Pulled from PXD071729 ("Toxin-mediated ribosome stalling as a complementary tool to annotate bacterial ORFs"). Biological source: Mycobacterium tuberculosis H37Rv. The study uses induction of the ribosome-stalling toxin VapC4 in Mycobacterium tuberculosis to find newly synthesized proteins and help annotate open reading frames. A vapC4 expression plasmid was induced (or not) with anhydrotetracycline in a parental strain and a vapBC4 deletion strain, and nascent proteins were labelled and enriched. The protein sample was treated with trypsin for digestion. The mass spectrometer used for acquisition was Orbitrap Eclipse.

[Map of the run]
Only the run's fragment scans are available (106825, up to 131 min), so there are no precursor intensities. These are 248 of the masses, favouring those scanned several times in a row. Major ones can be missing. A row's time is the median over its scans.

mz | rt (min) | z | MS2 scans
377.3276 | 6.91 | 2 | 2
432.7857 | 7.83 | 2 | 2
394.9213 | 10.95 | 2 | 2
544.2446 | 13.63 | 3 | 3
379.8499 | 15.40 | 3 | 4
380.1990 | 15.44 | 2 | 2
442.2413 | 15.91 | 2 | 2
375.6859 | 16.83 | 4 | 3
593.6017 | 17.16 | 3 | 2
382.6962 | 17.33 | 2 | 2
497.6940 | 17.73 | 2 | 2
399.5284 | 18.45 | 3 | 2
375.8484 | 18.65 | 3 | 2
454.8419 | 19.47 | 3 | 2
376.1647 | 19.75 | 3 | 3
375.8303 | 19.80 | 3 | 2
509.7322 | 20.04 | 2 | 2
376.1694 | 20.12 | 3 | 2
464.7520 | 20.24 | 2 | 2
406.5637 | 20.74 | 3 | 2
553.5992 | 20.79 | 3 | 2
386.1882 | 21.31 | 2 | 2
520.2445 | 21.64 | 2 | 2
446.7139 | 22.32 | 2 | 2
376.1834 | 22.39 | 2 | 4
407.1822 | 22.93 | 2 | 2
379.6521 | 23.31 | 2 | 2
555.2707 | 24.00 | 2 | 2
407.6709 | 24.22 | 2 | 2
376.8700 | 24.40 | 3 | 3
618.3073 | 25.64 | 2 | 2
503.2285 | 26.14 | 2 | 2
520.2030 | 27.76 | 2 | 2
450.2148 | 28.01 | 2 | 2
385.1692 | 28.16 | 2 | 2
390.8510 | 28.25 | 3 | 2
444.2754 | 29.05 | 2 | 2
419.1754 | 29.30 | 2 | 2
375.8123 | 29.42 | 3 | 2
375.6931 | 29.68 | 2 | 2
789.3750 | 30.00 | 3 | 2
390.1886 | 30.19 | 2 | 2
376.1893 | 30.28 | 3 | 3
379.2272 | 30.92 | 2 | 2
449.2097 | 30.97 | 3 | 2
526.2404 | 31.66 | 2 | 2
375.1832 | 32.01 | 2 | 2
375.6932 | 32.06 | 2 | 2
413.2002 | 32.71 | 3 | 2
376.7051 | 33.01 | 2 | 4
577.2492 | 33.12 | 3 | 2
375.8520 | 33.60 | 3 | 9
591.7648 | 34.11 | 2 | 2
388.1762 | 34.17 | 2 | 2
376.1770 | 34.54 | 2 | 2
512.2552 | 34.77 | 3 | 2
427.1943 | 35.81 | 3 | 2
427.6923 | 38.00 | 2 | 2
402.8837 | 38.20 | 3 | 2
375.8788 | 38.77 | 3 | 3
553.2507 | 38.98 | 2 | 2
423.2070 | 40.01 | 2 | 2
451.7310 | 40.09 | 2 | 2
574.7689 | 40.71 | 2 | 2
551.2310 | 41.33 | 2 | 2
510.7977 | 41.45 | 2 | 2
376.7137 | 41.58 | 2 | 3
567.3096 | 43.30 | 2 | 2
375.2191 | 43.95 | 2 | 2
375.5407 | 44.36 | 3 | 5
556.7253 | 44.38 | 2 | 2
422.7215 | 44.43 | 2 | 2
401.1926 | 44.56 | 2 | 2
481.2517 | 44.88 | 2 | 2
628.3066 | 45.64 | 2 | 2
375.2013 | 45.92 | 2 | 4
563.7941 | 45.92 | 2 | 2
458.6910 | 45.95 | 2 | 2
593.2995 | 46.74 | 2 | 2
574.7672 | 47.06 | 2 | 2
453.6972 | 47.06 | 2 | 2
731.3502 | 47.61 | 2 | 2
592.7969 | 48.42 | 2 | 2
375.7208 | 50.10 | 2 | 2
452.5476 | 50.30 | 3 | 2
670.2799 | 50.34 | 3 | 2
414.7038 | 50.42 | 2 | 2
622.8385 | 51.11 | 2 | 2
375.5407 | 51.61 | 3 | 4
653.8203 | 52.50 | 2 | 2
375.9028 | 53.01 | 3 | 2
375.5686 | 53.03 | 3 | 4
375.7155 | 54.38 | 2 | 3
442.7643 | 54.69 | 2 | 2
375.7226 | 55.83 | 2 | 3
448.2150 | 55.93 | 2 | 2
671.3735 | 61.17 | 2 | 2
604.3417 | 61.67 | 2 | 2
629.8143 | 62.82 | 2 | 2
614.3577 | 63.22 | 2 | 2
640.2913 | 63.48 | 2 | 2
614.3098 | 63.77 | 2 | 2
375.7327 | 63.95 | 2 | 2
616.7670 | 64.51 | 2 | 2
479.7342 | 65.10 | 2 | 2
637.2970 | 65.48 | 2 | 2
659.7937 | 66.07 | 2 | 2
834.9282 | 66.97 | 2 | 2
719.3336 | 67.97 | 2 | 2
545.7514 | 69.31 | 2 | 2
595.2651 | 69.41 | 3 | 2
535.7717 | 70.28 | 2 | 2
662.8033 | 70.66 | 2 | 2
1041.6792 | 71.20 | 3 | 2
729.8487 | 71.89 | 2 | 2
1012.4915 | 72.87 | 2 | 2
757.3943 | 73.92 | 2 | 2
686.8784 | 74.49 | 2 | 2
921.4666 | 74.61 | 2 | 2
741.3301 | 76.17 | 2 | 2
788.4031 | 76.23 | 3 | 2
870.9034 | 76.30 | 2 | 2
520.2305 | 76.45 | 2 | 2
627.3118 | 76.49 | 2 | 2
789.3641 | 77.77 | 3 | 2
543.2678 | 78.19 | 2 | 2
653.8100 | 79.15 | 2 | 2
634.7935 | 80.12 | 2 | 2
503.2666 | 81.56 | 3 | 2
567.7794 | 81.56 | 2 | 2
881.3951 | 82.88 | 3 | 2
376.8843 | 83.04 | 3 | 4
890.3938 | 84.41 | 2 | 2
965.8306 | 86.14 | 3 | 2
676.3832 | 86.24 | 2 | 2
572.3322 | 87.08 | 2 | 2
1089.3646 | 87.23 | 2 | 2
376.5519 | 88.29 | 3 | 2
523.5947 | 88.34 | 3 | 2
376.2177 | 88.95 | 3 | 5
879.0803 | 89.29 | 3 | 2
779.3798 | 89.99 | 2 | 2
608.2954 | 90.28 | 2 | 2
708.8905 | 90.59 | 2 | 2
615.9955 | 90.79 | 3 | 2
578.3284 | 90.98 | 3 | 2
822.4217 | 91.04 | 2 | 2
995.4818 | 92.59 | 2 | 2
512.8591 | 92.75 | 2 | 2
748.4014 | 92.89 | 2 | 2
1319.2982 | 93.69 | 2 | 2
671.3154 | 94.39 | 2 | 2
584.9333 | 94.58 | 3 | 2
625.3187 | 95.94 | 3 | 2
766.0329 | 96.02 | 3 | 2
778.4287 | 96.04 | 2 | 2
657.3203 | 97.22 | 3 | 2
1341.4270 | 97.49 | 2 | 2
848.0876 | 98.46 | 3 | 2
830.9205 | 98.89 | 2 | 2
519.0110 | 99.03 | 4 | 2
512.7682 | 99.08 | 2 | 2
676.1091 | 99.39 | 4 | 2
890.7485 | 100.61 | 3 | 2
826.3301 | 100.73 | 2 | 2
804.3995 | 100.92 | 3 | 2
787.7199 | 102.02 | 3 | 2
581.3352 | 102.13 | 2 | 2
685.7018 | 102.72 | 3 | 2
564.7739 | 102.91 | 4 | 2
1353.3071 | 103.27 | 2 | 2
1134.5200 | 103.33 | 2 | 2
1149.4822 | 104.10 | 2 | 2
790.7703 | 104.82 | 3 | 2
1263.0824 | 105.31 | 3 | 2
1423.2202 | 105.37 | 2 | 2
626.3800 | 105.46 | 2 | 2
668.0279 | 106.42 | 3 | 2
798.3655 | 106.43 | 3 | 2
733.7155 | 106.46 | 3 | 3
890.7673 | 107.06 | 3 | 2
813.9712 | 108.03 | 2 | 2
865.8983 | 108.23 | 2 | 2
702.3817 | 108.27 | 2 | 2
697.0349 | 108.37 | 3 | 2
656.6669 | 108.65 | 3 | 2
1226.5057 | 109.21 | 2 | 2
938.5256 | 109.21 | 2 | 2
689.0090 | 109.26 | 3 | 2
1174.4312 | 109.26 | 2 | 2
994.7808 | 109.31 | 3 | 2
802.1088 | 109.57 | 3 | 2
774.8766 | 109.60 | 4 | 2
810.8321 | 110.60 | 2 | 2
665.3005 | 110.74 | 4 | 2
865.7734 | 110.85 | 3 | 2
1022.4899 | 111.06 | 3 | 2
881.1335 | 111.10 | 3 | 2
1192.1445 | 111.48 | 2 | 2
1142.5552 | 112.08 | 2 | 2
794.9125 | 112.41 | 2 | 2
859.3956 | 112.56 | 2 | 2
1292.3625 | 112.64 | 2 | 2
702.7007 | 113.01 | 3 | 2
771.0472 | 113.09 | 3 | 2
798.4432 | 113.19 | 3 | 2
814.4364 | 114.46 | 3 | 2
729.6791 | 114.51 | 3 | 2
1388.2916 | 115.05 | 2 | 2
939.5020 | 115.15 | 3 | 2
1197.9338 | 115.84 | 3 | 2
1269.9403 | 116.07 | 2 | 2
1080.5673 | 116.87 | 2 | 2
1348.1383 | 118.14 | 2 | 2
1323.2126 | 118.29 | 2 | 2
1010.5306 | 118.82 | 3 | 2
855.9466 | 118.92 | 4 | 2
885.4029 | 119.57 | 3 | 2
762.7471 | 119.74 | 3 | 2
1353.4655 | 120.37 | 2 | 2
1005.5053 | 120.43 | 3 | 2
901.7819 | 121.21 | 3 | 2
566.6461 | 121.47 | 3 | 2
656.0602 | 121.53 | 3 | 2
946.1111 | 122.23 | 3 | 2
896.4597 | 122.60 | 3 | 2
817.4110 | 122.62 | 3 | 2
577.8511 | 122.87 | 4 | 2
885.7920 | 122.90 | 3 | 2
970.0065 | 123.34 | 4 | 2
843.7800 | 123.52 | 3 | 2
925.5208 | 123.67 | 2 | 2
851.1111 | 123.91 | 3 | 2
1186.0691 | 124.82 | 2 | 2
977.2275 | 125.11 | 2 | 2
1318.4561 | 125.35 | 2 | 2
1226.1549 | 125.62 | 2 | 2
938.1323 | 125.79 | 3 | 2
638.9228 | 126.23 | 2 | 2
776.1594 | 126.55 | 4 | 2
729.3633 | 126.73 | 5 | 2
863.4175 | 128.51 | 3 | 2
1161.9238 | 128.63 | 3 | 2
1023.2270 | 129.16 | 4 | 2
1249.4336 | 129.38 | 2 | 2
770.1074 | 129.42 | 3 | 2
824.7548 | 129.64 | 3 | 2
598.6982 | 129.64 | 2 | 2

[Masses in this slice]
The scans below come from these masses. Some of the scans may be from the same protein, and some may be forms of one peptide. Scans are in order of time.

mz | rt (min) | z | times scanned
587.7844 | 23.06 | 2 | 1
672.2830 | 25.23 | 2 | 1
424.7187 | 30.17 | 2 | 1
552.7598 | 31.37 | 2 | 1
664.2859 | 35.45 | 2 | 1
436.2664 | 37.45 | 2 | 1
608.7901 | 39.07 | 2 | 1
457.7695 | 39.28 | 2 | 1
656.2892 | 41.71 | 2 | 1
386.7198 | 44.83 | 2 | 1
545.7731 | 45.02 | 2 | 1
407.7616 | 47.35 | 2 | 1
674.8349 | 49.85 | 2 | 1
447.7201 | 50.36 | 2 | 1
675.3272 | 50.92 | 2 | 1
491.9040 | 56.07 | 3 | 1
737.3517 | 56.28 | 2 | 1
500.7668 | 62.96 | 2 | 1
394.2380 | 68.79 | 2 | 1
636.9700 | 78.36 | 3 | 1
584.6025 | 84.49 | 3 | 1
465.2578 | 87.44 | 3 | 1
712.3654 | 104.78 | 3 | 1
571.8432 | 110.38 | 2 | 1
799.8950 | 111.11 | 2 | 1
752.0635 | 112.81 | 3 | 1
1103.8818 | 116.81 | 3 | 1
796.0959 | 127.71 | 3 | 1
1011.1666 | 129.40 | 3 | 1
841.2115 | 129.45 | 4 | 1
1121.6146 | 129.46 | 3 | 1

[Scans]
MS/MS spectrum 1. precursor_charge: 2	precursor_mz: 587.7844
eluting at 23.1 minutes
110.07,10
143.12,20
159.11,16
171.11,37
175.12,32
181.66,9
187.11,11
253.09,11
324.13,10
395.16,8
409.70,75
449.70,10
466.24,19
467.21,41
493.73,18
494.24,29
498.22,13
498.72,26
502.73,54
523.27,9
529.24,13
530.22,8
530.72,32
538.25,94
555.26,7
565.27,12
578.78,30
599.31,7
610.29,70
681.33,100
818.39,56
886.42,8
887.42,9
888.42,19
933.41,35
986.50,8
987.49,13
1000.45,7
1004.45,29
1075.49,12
Best match: VAADHASNYAR
Certainty: 99%
Lower-ranked matches: none
Source protein: Uncharacterized protein Rv2239c (Rv2239c, P9WLG9)
Matched peaks: [(110.07, "imm H"), (143.12, "a2"), (171.11, "b2"), (175.12, "y1"), (253.09, "int(DH)"), (324.13, "int(ADH)"), (409.70, "y7^2"), (466.24, "a5"), (467.21, "y8^2"), (493.73, "y9-H2O^2"), (494.24, "b5"), (502.73, "y9^2"), (523.27, "y4"), (529.24, "y10-H2O^2"), (538.25, "y10^2"), (565.27, "b6"), (578.78, "prec-H2O^2"), (610.29, "y5"), (681.33, "y6"), (818.39, "y7"), (933.41, "y8"), (1000.45, "b10"), (1004.45, "y9"), (1075.49, "y10")]

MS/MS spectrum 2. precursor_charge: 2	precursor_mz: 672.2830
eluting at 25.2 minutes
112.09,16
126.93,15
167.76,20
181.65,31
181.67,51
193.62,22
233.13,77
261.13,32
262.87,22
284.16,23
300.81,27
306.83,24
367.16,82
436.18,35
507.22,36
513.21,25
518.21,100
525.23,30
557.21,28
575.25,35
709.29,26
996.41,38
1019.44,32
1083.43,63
Best match: M[+15.9949]ISSEAAM[+15.9949]DNSR
Certainty: 90%
Lower-ranked matches: none
Source protein: Possible acyl-CoA dehydrogenase FadE19 (MMGC) (fadE19, I6Y0W5)
Matched peaks: [(112.09, "imm R-NH3"), (233.13, "a2"), (261.13, "b2"), (284.16, "b3-CH4SO"), (709.29, "y6"), (996.41, "y9"), (1019.44, "y10-CH4SO"), (1083.43, "y10")]

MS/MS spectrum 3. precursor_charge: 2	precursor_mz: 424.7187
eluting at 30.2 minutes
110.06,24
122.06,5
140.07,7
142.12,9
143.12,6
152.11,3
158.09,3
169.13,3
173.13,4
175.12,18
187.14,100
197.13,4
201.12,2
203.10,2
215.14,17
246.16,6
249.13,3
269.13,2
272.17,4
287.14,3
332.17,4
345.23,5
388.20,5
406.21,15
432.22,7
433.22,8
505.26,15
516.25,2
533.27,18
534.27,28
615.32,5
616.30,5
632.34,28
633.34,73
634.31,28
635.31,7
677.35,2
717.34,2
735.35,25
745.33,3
Best match: LTEC[+57.0215]VAR
Certainty: 99%
Lower-ranked matches: none
Source protein: Uncharacterized tRNA/rRNA methyltransferase Rv3579c (Rv3579c, P9WFY5)
Matched peaks: [(158.09, "y1-NH3"), (175.12, "y1"), (187.14, "a2"), (197.13, "b2-H2O"), (215.14, "b2"), (246.16, "y2"), (345.23, "y3"), (505.26, "y4"), (717.34, "y6-H2O"), (735.35, "y6")]

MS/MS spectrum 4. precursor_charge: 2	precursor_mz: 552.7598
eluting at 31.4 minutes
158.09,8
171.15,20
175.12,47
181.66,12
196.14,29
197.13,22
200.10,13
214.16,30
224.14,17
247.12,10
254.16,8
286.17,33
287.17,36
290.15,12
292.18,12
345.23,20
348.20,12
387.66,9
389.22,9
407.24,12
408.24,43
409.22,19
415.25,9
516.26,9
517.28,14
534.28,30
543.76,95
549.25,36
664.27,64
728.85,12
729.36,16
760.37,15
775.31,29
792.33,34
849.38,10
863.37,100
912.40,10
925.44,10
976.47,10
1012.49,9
Best match: QLAQDC[+57.0215]VDR
Certainty: 99%
Lower-ranked matches: none
Source protein: Carboxylesterase B (caeB, P9WHR5)
Matched peaks: [(158.09, "y1-NH3"), (175.12, "y1"), (200.10, "int(AQ)"), (214.16, "a2"), (224.14, "b2-H2O"), (290.15, "y2"), (387.66, "y6-H2O^2"), (389.22, "y3"), (543.76, "prec-H2O^2"), (549.25, "y4"), (664.27, "y5"), (775.31, "y6-NH3"), (792.33, "y6"), (863.37, "y7"), (912.40, "b8-H2O"), (976.47, "y8")]

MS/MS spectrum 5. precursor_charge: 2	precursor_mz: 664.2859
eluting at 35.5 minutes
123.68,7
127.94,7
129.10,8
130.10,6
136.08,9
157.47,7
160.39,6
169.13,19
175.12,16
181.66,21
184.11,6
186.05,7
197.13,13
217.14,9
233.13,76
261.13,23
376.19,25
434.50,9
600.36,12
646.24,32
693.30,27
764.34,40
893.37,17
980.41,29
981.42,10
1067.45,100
Relative to scan 2, this peptide measures about 15.99 Da lighter. The peaks in common include scan 2's b2. Moved by the same mass: that scan's y6 to 693.30, y9 to 980.41, y10 to 1067.45.
Best match: M[+15.9949]ISSEAAMDNSR
Certainty: 99%
Lower-ranked matches: none
Source protein: Possible acyl-CoA dehydrogenase FadE19 (MMGC) (fadE19, I6Y0W5)
Matched peaks: [(175.12, "y1"), (197.13, "b2-CH4SO"), (233.13, "a2"), (261.13, "b2"), (376.19, "y3"), (693.30, "y6"), (764.34, "y7"), (893.37, "y8"), (980.41, "y9"), (1067.45, "y10")]

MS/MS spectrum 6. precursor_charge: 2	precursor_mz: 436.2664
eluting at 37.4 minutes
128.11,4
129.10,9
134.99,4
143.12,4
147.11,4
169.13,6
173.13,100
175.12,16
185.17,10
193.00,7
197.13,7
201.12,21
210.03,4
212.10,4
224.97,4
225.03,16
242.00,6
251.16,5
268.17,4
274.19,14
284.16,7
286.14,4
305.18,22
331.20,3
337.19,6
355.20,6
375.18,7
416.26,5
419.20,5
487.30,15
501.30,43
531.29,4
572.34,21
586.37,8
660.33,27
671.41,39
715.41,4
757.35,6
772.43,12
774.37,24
Best match: TVVAPVSAK
Certainty: 99%
Lower-ranked matches: none
Source protein: Possible acyl-CoA dehydrogenase FadE19 (MMGC) (fadE19, I6Y0W5)
Matched peaks: [(129.10, "y1-H2O"), (147.11, "y1"), (169.13, "int(PV-CO)"), (173.13, "a2"), (197.13, "int(PV)"), (201.12, "b2"), (251.16, "y5^2"), (268.17, "int(VAP)"), (284.16, "int(PVS)"), (305.18, "y3"), (355.20, "int(APVS)"), (501.30, "y5"), (572.34, "y6"), (671.41, "y7")]
Probably co-isolated: VGEVAAAVR [z=2] - y1 175.12, y2 274.19, b3 286.14, y4 416.26, y5 487.30, y6 586.37, y7 715.41, y8 772.43

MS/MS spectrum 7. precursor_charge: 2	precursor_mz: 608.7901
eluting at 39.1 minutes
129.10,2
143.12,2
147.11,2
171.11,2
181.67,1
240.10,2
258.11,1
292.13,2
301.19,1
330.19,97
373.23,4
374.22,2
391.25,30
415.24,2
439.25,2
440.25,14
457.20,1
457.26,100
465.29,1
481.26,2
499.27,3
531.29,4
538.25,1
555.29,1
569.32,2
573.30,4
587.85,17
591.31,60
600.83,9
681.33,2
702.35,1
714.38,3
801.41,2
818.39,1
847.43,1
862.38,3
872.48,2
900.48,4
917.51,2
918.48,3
Relative to scan 1, this peptide measures about 42.01 Da heavier. Recurring here: that scan's y6, y7 and y10^2.
Best match: [+42.0106]-VAADHASNYAR
Certainty: 90%
Lower-ranked matches: none
Source protein: Uncharacterized protein Rv2239c (Rv2239c, P9WLG9)
Matched peaks: [(538.25, "y10^2"), (681.33, "y6"), (818.39, "y7")]

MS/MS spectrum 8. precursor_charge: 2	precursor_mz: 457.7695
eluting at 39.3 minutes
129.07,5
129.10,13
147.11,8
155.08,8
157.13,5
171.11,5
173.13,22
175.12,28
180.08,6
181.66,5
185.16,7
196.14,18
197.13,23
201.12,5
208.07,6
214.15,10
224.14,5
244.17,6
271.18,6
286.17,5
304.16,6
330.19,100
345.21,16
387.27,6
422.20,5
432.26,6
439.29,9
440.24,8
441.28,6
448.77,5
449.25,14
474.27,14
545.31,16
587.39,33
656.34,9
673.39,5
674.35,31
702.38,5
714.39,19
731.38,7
Best match: QINTLPTK
Certainty: 45%
Lower-ranked matches: none
Source protein: Uncharacterized membrane protein Rv2723 (Rv2723, P9WG93) (or a close relative), if the peptide is right
Matched peaks: [(129.10, "y1-H2O"), (147.11, "y1"), (214.15, "a2"), (224.14, "b2-H2O"), (345.21, "y3"), (448.77, "prec-H2O^2"), (673.39, "y6")]

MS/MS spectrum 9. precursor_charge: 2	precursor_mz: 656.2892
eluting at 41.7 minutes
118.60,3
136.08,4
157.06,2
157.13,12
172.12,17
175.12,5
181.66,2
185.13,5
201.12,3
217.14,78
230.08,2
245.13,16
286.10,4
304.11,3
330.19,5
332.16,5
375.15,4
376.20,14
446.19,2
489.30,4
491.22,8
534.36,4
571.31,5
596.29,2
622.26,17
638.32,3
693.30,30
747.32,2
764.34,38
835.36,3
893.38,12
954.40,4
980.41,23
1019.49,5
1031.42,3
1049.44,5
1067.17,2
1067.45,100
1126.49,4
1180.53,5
Against scan 5, the neutral mass is about 15.99 Da lighter. The peaks in common include scan 5's y1, y3, y6, y7, y8, y9 and y10. Moved by the same mass: scan 5's b2 to 245.13.
Best match: MISSEAAMDNSR
Certainty: 99%
Lower-ranked matches: none
Source protein: Possible acyl-CoA dehydrogenase FadE19 (MMGC) (fadE19, I6Y0W5)
Matched peaks: [(175.12, "y1"), (201.12, "int(IS)"), (217.14, "a2"), (230.08, "int(DN)"), (245.13, "b2"), (286.10, "int(SSE-H2O)"), (304.11, "int(SSE)"), (332.16, "b3"), (375.15, "int(SSEA)"), (376.20, "y3"), (491.22, "y4"), (622.26, "y5"), (693.30, "y6"), (764.34, "y7"), (893.38, "y8"), (980.41, "y9"), (1049.44, "y10-H2O"), (1067.45, "y10"), (1180.53, "y11")]

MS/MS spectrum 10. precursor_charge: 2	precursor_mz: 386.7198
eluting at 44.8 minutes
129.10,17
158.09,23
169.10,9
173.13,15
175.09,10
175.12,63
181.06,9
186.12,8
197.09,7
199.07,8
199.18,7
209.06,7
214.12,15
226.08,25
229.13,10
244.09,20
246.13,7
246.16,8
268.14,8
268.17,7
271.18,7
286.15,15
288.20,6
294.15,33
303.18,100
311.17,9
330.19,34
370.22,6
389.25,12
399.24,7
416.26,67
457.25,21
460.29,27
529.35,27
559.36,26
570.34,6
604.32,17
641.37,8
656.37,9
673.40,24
Best match: ENLLGAR
Certainty: 90%
Lower-ranked matches: ENILGAR, probability 10%
Source protein: Possible acyl-CoA dehydrogenase FadE19 (MMGC) (fadE19, I6Y0W5)
Matched peaks (best match): [(158.09, "y1-NH3"), (175.12, "y1"), (226.08, "b2-H2O"), (229.13, "y2-NH3"), (244.09, "b2"), (246.16, "y2"), (286.15, "y3-NH3"), (303.18, "y3"), (399.24, "y4-NH3"), (416.26, "y4"), (529.35, "y5")]

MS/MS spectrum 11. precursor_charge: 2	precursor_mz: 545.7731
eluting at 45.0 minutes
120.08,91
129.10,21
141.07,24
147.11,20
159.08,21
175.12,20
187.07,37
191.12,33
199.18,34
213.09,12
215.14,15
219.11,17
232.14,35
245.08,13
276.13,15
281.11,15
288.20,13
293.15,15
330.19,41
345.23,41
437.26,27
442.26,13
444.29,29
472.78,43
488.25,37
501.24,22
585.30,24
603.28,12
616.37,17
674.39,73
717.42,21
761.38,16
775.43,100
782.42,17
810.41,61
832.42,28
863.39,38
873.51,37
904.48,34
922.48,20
Best match: ADETETVLGR
Certainty: 99%
Lower-ranked matches: none
Source protein: Uncharacterized tRNA/rRNA methyltransferase Rv3579c (Rv3579c, P9WFY5)
Matched peaks: [(159.08, "a2"), (175.12, "y1"), (187.07, "b2"), (232.14, "y2"), (345.23, "y3"), (444.29, "y4"), (674.39, "y6"), (775.43, "y7"), (904.48, "y8")]
Probably co-isolated: FAGVKEEAIK [z=2] - y1 147.11, b2 219.11, b3 276.13, y6 717.42, b7 761.38, b8 832.42, y8 873.51

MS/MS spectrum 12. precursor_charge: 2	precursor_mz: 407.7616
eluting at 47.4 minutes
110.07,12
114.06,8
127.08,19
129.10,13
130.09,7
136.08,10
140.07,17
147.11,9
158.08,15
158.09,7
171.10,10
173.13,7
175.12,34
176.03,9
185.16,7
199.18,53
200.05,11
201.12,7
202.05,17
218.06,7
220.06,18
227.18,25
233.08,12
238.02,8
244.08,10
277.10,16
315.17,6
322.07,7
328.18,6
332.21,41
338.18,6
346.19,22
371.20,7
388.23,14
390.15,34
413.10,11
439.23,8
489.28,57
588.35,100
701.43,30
Best match: ILVTGGVR
Certainty: 99%
Lower-ranked matches: none
Source protein: Adenosylcobinamide kinase (cobU, O53676)
Matched peaks: [(158.09, "y1-NH3"), (173.13, "int(VT-CO)"), (175.12, "y1"), (199.18, "a2"), (201.12, "int(VT)"), (227.18, "b2"), (315.17, "int(VTGG)"), (371.20, "y4-NH3"), (388.23, "y4"), (489.28, "y5"), (588.35, "y6"), (701.43, "y7")]

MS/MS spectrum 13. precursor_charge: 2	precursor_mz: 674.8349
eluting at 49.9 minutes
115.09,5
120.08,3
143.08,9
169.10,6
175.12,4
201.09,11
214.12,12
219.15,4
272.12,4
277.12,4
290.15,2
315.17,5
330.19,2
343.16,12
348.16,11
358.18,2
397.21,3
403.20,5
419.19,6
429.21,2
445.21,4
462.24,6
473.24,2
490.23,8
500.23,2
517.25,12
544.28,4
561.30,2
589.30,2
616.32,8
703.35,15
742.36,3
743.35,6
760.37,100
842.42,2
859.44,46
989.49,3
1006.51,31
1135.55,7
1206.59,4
Best match: AAAEFVGSVNGGNR
Certainty: 99%
Lower-ranked matches: none
Source protein: Putative glutaredoxin Rv3198A (Rv3198A, P9WN17)
Matched peaks: [(115.09, "a2"), (120.08, "imm F"), (143.08, "b2"), (175.12, "y1"), (201.09, "int(AE)"), (214.12, "b3"), (272.12, "int(AAE)"), (277.12, "int(EF)"), (315.17, "a4"), (343.16, "b4"), (348.16, "int(AEF)"), (403.20, "y4"), (419.19, "int(AAEF)"), (462.24, "a5"), (490.23, "b5"), (500.23, "y5-NH3"), (517.25, "y5"), (589.30, "b6"), (616.32, "y6"), (703.35, "y7"), (742.36, "y8-H2O"), (743.35, "y8-NH3"), (760.37, "y8"), (842.42, "y9-NH3"), (859.44, "y9"), (989.49, "y10-NH3"), (1006.51, "y10"), (1135.55, "y11"), (1206.59, "y12")]

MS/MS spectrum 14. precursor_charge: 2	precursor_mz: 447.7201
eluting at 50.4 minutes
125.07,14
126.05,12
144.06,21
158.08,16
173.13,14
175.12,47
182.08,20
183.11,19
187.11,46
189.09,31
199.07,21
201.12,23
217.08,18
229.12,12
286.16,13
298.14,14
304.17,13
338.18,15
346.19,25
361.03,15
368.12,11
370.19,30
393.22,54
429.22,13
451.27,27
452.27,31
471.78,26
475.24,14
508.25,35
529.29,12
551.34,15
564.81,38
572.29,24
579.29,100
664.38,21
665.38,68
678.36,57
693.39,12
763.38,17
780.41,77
Best match: DTVADFAR
Certainty: 99%
Lower-ranked matches: none
Source protein: Possible acyl-CoA dehydrogenase FadE19 (MMGC) (fadE19, I6Y0W5)
Matched peaks: [(175.12, "y1"), (189.09, "a2"), (199.07, "b2-H2O"), (217.08, "b2"), (298.14, "b3-H2O"), (393.22, "y3"), (508.25, "y4"), (579.29, "y5"), (678.36, "y6")]

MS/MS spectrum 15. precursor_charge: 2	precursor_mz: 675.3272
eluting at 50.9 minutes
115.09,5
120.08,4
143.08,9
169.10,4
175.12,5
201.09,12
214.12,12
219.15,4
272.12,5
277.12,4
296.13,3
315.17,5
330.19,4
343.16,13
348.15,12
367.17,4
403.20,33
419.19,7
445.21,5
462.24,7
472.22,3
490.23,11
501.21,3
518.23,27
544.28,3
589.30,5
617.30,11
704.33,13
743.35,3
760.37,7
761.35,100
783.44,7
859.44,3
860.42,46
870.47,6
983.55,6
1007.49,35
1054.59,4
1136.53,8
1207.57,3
Relative to scan 13, the neutral mass is about 0.98 Da heavier. Recurring here: scan 13's b2, b3, b4, b5, b6, y1 and y4. Shifted by that mass: that scan's y5 to 518.23, y6 to 617.30, y7 to 704.33, y8 to 761.35, y9 to 860.42.
Best match: AAAEFVGSVN[+0.9840]GGNR
Certainty: 98%
Lower-ranked matches: none
Source protein: Putative glutaredoxin Rv3198A (Rv3198A, P9WN17)
Matched peaks: [(115.09, "a2"), (120.08, "imm F"), (143.08, "b2"), (175.12, "y1"), (201.09, "int(AE)"), (214.12, "b3"), (272.12, "int(AAE)"), (277.12, "int(EF)"), (315.17, "a4"), (343.16, "b4"), (348.15, "int(AEF)"), (403.20, "y4"), (419.19, "int(AAEF)"), (462.24, "a5"), (472.22, "b5-H2O"), (490.23, "b5"), (501.21, "y5-NH3"), (518.23, "y5"), (589.30, "b6"), (617.30, "y6"), (704.33, "y7"), (743.35, "y8-H2O"), (761.35, "y8"), (860.42, "y9"), (1007.49, "y10"), (1136.53, "y11"), (1207.57, "y12")]

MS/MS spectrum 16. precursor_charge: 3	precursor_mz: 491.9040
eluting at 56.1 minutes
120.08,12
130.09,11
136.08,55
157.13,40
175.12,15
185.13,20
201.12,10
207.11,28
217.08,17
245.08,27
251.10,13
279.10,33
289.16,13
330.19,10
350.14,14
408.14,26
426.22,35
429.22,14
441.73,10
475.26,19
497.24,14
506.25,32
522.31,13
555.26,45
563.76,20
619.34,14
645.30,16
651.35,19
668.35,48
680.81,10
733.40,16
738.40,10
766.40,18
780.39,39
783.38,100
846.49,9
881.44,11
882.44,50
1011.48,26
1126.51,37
Best match: IAYDEVDIEHNR
Certainty: 99%
Lower-ranked matches: none
Source protein: Putative glutaredoxin Rv3198A (Rv3198A, P9WN17)
Matched peaks: [(136.08, "imm Y"), (157.13, "a2"), (175.12, "y1"), (185.13, "b2"), (217.08, "int(DE-CO)"), (245.08, "int(DE)"), (251.10, "int(YD-CO)"), (279.10, "int(YD)"), (289.16, "y2"), (350.14, "int(AYD)"), (408.14, "int(YDE)"), (426.22, "y3"), (441.73, "y7^2"), (497.24, "y8-H2O^2"), (555.26, "y4"), (563.76, "y9^2"), (645.30, "y10^2"), (668.35, "y5"), (680.81, "y11^2"), (783.38, "y6"), (882.44, "y7"), (1011.48, "y8"), (1126.51, "y9")]
Probably co-isolated: TTEEFSIR [z=2] - y4 522.31, y5 651.35, y6 780.39, y7 881.44

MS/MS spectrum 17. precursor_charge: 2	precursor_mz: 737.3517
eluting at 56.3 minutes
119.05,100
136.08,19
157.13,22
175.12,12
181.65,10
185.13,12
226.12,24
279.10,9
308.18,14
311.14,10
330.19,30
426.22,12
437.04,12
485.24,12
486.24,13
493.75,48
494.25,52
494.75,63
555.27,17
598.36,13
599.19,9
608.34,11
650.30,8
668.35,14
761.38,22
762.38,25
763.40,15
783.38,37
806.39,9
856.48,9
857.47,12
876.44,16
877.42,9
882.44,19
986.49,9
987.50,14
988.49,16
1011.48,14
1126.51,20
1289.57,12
The same neutral mass as scan 16, at another charge and at about the same time. The peaks in common include scan 16's y1, y3, y4, y5, y6, y7, y8 and y9.
Best match: IAYDEVDIEHNR
Certainty: 99%
Lower-ranked matches: none
Source protein: Putative glutaredoxin Rv3198A (Rv3198A, P9WN17)
Matched peaks: [(136.08, "imm Y"), (157.13, "a2"), (175.12, "y1"), (185.13, "b2"), (426.22, "y3"), (555.27, "y4"), (650.30, "b11^2"), (668.35, "y5"), (783.38, "y6"), (882.44, "y7"), (1011.48, "y8"), (1126.51, "y9"), (1289.57, "y10")]

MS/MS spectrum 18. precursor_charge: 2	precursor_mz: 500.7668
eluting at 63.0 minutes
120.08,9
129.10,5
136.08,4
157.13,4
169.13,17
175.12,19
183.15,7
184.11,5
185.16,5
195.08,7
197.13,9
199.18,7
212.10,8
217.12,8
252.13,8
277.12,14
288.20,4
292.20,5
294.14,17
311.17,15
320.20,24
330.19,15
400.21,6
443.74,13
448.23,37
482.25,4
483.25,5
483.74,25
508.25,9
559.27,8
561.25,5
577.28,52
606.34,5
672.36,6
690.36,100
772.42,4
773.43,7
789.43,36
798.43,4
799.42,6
Best match: NPVLEC[+57.0215]LR
Certainty: 99%
Lower-ranked matches: none
Source protein: Uncharacterized tRNA/rRNA methyltransferase Rv3579c (Rv3579c, P9WFY5)
Matched peaks: [(169.13, "int(PV-CO)"), (175.12, "y1"), (184.11, "a2"), (195.08, "b2-NH3"), (197.13, "int(PV)"), (212.10, "b2"), (288.20, "y2"), (294.14, "b3-NH3"), (311.17, "b3"), (443.74, "y7^2"), (448.23, "y3"), (559.27, "y4-H2O"), (577.28, "y4"), (672.36, "y5-H2O"), (690.36, "y5"), (789.43, "y6")]

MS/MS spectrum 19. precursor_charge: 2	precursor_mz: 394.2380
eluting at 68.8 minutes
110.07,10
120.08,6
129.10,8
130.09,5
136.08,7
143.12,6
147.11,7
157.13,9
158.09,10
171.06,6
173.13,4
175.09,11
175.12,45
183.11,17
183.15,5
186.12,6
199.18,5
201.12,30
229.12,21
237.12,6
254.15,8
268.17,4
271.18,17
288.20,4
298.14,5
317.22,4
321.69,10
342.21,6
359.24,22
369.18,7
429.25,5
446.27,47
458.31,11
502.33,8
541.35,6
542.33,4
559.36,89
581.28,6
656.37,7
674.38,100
Best match: IDLSALR
Certainty: 99%
Lower-ranked matches: none
Source protein: Probable glutamine synthetase GlnA3 (Glutamine synthase) (GS-I) (glnA3, O07752)
Matched peaks: [(158.09, "y1-NH3"), (175.12, "y1"), (201.12, "a2"), (229.12, "b2"), (271.18, "y2-NH3"), (288.20, "y2"), (342.21, "y3-NH3"), (359.24, "y3"), (429.25, "y4-NH3"), (446.27, "y4"), (541.35, "y5-H2O"), (542.33, "y5-NH3"), (559.36, "y5"), (656.37, "y6-H2O"), (674.38, "y6")]

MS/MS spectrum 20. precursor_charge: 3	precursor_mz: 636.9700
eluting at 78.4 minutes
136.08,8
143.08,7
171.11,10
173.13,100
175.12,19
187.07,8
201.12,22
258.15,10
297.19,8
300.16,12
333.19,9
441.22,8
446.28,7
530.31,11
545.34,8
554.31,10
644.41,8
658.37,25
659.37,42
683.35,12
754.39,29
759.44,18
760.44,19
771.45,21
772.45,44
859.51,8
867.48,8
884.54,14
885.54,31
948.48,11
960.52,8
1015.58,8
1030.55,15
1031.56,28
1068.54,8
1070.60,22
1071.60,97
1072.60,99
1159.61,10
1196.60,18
Best match: unidentified
Some peaks fit a peptide that may have been co-isolated: TVGELIQNQIR [z=2] - y1 175.12, b2 201.12, b3 258.15, y4 530.31, y5 658.37, y6 771.45, y7 884.54, y9 1070.60

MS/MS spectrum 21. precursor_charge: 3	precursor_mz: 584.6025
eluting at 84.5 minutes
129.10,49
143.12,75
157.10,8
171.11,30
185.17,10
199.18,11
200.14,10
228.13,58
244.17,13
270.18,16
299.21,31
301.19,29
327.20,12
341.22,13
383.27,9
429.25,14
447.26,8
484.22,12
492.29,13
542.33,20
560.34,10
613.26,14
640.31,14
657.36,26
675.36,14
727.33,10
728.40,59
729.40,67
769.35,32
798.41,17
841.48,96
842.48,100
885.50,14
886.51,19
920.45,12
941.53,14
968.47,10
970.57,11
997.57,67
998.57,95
Best match: no confident match
Some peaks fit a peptide that may have been co-isolated: AVGVLADLQGPK [z=2] - b2 171.11, b3 228.13, y2 244.17, y3 301.19, b4 327.20, y4 429.25, y5 542.33, y6 657.36, y7 728.40, y8 841.48, y10 997.57

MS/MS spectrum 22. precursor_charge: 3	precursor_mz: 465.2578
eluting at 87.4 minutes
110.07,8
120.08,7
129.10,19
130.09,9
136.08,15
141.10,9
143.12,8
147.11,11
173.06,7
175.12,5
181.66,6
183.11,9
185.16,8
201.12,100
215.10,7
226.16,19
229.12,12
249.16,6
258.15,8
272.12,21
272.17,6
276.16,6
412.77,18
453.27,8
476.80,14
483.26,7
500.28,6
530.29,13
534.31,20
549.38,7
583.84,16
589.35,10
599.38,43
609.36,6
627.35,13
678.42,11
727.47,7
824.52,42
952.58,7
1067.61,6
Best match: GLHFAQLPPSQAK
Certainty: 90%
Lower-ranked matches: none
Source protein: dTDP-4-dehydrorhamnose 3,5-epimerase (rmlC, P9WH11)
Matched peaks: [(110.07, "imm H"), (120.08, "imm F"), (129.10, "y1-H2O"), (130.09, "y1-NH3"), (143.12, "a2"), (147.11, "y1"), (201.12, "y2-NH3"), (530.29, "y5"), (627.35, "y6")]
Probably co-isolated: DLVDGAPKPLLEK [z=3] - b2 229.12, y2 276.16, y5 599.38, y6 727.47, y7 824.52, y9 952.58, y10 1067.61

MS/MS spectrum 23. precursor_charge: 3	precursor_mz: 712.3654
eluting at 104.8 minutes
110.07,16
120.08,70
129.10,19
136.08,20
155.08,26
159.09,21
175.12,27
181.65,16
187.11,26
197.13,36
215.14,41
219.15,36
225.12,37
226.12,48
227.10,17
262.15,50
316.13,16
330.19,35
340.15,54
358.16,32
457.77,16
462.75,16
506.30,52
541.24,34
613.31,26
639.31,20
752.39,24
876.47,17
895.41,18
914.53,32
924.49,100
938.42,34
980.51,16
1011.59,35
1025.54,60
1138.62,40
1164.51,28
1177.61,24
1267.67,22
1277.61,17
Best match: ELDVPGAWEITPTIHVDSR
Certainty: 90%
Lower-ranked matches: none
Source protein: dTDP-4-dehydrorhamnose 3,5-epimerase (rmlC, P9WH11)
Matched peaks: [(110.07, "imm H"), (155.08, "int(PG)"), (159.09, "imm W"), (175.12, "y1"), (197.13, "int(VP)"), (215.14, "a2"), (225.12, "b2-H2O"), (226.12, "int(PGA)"), (262.15, "y2"), (316.13, "int(WE)"), (340.15, "b3-H2O"), (358.16, "b3"), (462.75, "y8^2"), (541.24, "int(PGAWE)"), (613.31, "y5"), (924.49, "y8"), (1025.54, "y9"), (1138.62, "y10"), (1267.67, "y11")]

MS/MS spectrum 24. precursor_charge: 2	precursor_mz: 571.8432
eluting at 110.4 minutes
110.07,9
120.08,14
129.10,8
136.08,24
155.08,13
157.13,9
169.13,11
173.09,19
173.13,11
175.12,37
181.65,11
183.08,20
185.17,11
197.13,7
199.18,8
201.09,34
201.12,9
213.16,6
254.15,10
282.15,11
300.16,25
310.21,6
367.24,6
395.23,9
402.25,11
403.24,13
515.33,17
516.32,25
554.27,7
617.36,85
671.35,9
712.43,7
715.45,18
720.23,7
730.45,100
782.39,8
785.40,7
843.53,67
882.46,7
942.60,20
Best match: EAVLLTLLDR
Certainty: 99%
Lower-ranked matches: none
Source protein: HTH-type transcriptional regulator EthR (ethR, P9WMC1)
Matched peaks: [(173.09, "a2"), (175.12, "y1"), (183.08, "b2-H2O"), (185.17, "int(VL-CO)"), (201.09, "b2"), (213.16, "int(VL)"), (282.15, "b3-H2O"), (300.16, "b3"), (395.23, "b4-H2O"), (516.32, "y4"), (617.36, "y5"), (712.43, "y6-H2O"), (730.45, "y6"), (843.53, "y7"), (942.60, "y8")]

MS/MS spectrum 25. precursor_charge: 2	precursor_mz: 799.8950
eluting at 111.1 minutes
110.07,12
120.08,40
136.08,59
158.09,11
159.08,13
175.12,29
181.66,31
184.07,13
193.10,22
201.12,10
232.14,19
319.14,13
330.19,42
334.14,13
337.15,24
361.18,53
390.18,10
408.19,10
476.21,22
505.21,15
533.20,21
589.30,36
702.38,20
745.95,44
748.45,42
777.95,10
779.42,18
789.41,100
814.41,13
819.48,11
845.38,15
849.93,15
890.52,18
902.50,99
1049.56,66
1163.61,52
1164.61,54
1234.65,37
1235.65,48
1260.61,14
Best match: GSGYANFLSILDEGR
Certainty: 99%
Lower-ranked matches: none
Source protein: Possible acyl-CoA dehydrogenase FadE19 (MMGC) (fadE19, I6Y0W5)
Matched peaks: [(120.08, "imm F"), (136.08, "imm Y"), (158.09, "y1-NH3"), (175.12, "y1"), (184.07, "b3-H2O"), (201.12, "int(LS)"), (232.14, "y2"), (361.18, "y3"), (476.21, "y4"), (533.20, "b6-NH3"), (589.30, "y5"), (702.38, "y6"), (789.41, "y7"), (902.50, "y8"), (1049.56, "y9"), (1163.61, "y10"), (1164.61, "y10 M+1"), (1234.65, "y11"), (1235.65, "y11 M+1")]

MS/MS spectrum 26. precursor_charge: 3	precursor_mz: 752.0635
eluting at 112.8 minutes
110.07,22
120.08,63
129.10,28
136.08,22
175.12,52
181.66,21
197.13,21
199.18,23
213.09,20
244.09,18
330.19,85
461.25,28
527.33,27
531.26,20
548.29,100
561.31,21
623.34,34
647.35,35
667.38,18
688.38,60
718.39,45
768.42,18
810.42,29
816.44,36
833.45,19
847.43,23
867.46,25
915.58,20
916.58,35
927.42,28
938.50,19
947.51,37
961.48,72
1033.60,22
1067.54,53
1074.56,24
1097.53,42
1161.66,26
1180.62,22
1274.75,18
Best match: PLTGVQAAEAELINEAVPFER
Certainty: 99%
Lower-ranked matches: none
Source protein: Enoyl-CoA hydratase EchA2 (Enoyl hydrase) (Unsaturated acyl-CoA hydratase) (Crotonase) (echA2, O07179)
Matched peaks: [(120.08, "imm F"), (175.12, "y1"), (197.13, "int(VP)"), (244.09, "int(NE)"), (531.26, "y4-NH3"), (548.29, "y4"), (647.35, "y5"), (667.38, "b7"), (718.39, "y6"), (847.43, "y7"), (867.46, "b9"), (938.50, "b10"), (961.48, "y8"), (1067.54, "b11"), (1074.56, "y9"), (1180.62, "b12")]

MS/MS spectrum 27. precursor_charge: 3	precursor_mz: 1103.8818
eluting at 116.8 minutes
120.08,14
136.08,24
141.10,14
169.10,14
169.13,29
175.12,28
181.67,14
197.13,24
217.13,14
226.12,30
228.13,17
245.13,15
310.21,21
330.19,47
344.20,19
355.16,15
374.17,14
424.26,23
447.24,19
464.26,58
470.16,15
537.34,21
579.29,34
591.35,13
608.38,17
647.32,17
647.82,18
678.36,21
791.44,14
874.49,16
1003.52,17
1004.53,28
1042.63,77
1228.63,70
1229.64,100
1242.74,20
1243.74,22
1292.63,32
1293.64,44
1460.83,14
Best match: unassigned

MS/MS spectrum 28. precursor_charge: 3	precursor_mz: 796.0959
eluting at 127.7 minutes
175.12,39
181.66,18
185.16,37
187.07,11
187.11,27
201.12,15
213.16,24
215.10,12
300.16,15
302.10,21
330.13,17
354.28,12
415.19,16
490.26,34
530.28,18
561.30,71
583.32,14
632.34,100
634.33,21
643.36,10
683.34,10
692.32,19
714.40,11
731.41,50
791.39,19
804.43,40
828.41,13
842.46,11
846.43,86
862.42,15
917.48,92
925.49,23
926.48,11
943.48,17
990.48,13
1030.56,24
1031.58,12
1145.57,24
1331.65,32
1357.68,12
Best match: VVDPSANPYLASAAILGLALDGMK
Certainty: 60%
Lower-ranked matches: none
Source protein: Probable glutamine synthetase GlnA3 (Glutamine synthase) (GS-I) (glnA3, O07752), if the peptide is right
Matched peaks: [(634.33, "y6"), (683.34, "b7"), (804.43, "y8")]
Probably co-isolated: VITTDLAQTLGEDLADVAATVDR [z=3] - y1 175.12, b2 213.16, y4 490.26, b5 530.28, y5 561.30, y6 632.34, b6 643.36, b7 714.40, y7 731.41, b8 842.46, y8 846.43, y11 1145.57, y13 1331.65, b13 1357.68

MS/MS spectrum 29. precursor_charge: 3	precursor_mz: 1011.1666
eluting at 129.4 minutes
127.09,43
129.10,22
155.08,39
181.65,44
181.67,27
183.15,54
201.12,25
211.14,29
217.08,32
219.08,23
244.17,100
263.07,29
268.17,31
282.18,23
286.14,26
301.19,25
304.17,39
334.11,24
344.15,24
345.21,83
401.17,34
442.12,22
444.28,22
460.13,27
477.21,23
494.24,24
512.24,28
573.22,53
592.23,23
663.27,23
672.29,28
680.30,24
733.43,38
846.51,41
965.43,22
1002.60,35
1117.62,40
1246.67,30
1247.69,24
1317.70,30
Best match: DGDGDLVDTLM[+15.9949]DAIGPLAEDGVIW[+3.9949]VVTPK
Certainty: 40%
Lower-ranked matches: none
Source protein: Uncharacterized protein Rv2239c (Rv2239c, P9WLG9), if the peptide is right
Matched peaks: [(127.09, "int(GP-CO)"), (129.10, "y1-H2O"), (155.08, "int(GP)"), (183.15, "int(PL-CO)"), (201.12, "int(VT)"), (211.14, "int(PL)"), (217.08, "int(DT)"), (244.17, "y2"), (263.07, "int(M[+15.9949]D)"), (268.17, "int(IGP)"), (282.18, "int(PLA)"), (286.14, "int(GDL)"), (304.17, "int(IW[+3.9949])"), (334.11, "int(M[+15.9949]DA)"), (345.21, "y3"), (401.17, "int(DGDL)"), (442.12, "b5-H2O"), (444.28, "y4"), (460.13, "b5"), (477.21, "int(DTLM[+15.9949])"), (573.22, "b6"), (672.29, "b7"), (733.43, "y6"), (846.51, "y7"), (1002.60, "y9"), (1117.62, "y10"), (1246.67, "y11"), (1317.70, "y12")]

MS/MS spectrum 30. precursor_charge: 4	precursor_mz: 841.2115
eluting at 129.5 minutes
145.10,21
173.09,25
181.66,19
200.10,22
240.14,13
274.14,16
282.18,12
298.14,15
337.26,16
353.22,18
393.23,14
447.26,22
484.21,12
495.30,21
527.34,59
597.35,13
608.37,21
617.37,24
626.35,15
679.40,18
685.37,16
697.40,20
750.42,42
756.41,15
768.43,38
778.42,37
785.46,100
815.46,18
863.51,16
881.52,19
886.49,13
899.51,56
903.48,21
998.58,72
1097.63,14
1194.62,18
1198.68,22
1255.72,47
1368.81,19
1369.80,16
Best match: TATPLAAAAIAQLEAEGVDTVIGTVVNPAGLTQAK
Certainty: 90%
Lower-ranked matches: none
Source protein: Probable glutamine synthetase GlnA3 (Glutamine synthase) (GS-I) (glnA3, O07752)
Matched peaks: [(145.10, "a2"), (173.09, "b2"), (200.10, "int(AQ)"), (274.14, "b3"), (282.18, "int(PLA)"), (353.22, "int(PLAA)"), (393.23, "y8^2"), (447.26, "y4"), (495.30, "int(PLAAAA)"), (617.37, "y6"), (626.35, "b7"), (697.40, "b8"), (750.42, "b9-H2O"), (768.43, "b9"), (785.46, "y8"), (863.51, "b10-H2O"), (881.52, "b10"), (899.51, "y9"), (998.58, "y10"), (1097.63, "y11"), (1198.68, "y12"), (1255.72, "y13"), (1368.81, "y14")]

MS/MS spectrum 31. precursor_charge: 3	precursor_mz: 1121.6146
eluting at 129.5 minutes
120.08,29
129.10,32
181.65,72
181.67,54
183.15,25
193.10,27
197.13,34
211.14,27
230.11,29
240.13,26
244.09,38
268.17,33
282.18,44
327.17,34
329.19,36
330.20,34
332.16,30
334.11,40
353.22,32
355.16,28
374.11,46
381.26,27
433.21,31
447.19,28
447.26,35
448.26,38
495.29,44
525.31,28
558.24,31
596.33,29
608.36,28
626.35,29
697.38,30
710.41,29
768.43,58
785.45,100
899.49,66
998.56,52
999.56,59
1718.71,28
Best match: TATPLAAAAIAQLEAEGVDTVIGTVVNPAGLTQAK at M+1
Certainty: 60%
Lower-ranked matches: none
Source protein: Probable glutamine synthetase GlnA3 (Glutamine synthase) (GS-I) (glnA3, O07752), if the peptide is right
Matched peaks: [(129.10, "y1-H2O"), (282.18, "int(PLA)"), (329.19, "y3-NH3"), (353.22, "int(PLAA)"), (447.26, "y4"), (495.29, "int(PLAAAA)"), (626.35, "b7"), (697.38, "b8"), (768.43, "b9"), (785.45, "y8"), (899.49, "y9"), (998.56, "y10"), (999.56, "y10 M+1")]

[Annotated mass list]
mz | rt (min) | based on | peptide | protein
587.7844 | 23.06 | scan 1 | VAADHASNYAR | Rv2239c
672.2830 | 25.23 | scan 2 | M[+15.9949]ISSEAAM[+15.9949]DNSR | fadE19
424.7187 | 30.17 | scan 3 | LTEC[+57.0215]VAR | Rv3579c
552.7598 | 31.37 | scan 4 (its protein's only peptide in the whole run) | QLAQDC[+57.0215]VDR | caeB (rests on one peptide)
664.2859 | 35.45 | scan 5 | M[+15.9949]ISSEAAMDNSR | fadE19
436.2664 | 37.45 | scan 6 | TVVAPVSAK | fadE19
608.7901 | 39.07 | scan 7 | [+42.0106]-VAADHASNYAR | Rv2239c
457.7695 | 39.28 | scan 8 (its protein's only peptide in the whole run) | QINTLPTK (only a guess) | Rv2723 (or a close relative), if the peptide is right (rests on one peptide)
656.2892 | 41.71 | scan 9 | MISSEAAMDNSR | fadE19
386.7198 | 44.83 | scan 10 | ENLLGAR | fadE19
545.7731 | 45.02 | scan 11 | ADETETVLGR | Rv3579c
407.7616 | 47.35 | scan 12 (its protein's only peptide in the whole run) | ILVTGGVR | cobU (rests on one peptide)
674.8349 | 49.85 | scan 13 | AAAEFVGSVNGGNR | Rv3198A
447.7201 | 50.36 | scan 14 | DTVADFAR | fadE19
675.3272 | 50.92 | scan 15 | AAAEFVGSVN[+0.9840]GGNR | Rv3198A
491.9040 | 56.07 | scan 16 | IAYDEVDIEHNR | Rv3198A
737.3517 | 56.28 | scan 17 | IAYDEVDIEHNR | Rv3198A
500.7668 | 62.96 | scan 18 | NPVLEC[+57.0215]LR | Rv3579c
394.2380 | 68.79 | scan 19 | IDLSALR | glnA3
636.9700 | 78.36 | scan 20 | no label | -
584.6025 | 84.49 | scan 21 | no label | -
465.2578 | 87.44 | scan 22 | GLHFAQLPPSQAK | rmlC
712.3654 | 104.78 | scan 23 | ELDVPGAWEITPTIHVDSR | rmlC
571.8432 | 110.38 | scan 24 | EAVLLTLLDR | ethR
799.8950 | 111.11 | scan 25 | GSGYANFLSILDEGR | fadE19
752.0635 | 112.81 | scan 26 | PLTGVQAAEAELINEAVPFER | echA2
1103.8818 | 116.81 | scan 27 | no label | -
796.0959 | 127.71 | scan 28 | VVDPSANPYLASAAILGLALDGMK (uncertain) | glnA3, if the peptide is right
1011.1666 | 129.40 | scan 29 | DGDGDLVDTLM[+15.9949]DAIGPLAEDGVIW[+3.9949]VVTPK (only a guess) | Rv2239c, if the peptide is right
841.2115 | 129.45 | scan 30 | TATPLAAAAIAQLEAEGVDTVIGTVVNPAGLTQAK | glnA3
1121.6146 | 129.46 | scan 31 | TATPLAAAAIAQLEAEGVDTVIGTVVNPAGLTQAK at M+1 (uncertain) | glnA3, if the peptide is right

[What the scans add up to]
- Scans 2, 5, 6, 9, 10, 14 and 25: 5 peptides of Possible acyl-CoA dehydrogenase FadE19 (MMGC) (fadE19, I6Y0W5). These scans cover residues 22-38, 236-257 and 335-346 of its 394 residues.
- Scans 3, 11 and 18: 3 peptides of Uncharacterized tRNA/rRNA methyltransferase Rv3579c (Rv3579c, P9WFY5). These scans cover residues 64-81 and 101-107 of its 322 residues.
- Scans 13, 15, 16 and 17: 2 peptides of Putative glutaredoxin Rv3198A (Rv3198A, P9WN17). These scans cover residues 29-54 of its 84 residues.
- Scans 19 and 30: 2 peptides of Probable glutamine synthetase GlnA3 (Glutamine synthase) (GS-I) (glnA3, O07752). These scans cover residues 2-36 and 83-89 of its 450 residues. Scans 28 and 31 may belong here too.
- Scans 22 and 23: 2 peptides of dTDP-4-dehydrorhamnose 3,5-epimerase (rmlC, P9WH11). These scans cover residues 5-23 and 60-72 of its 202 residues.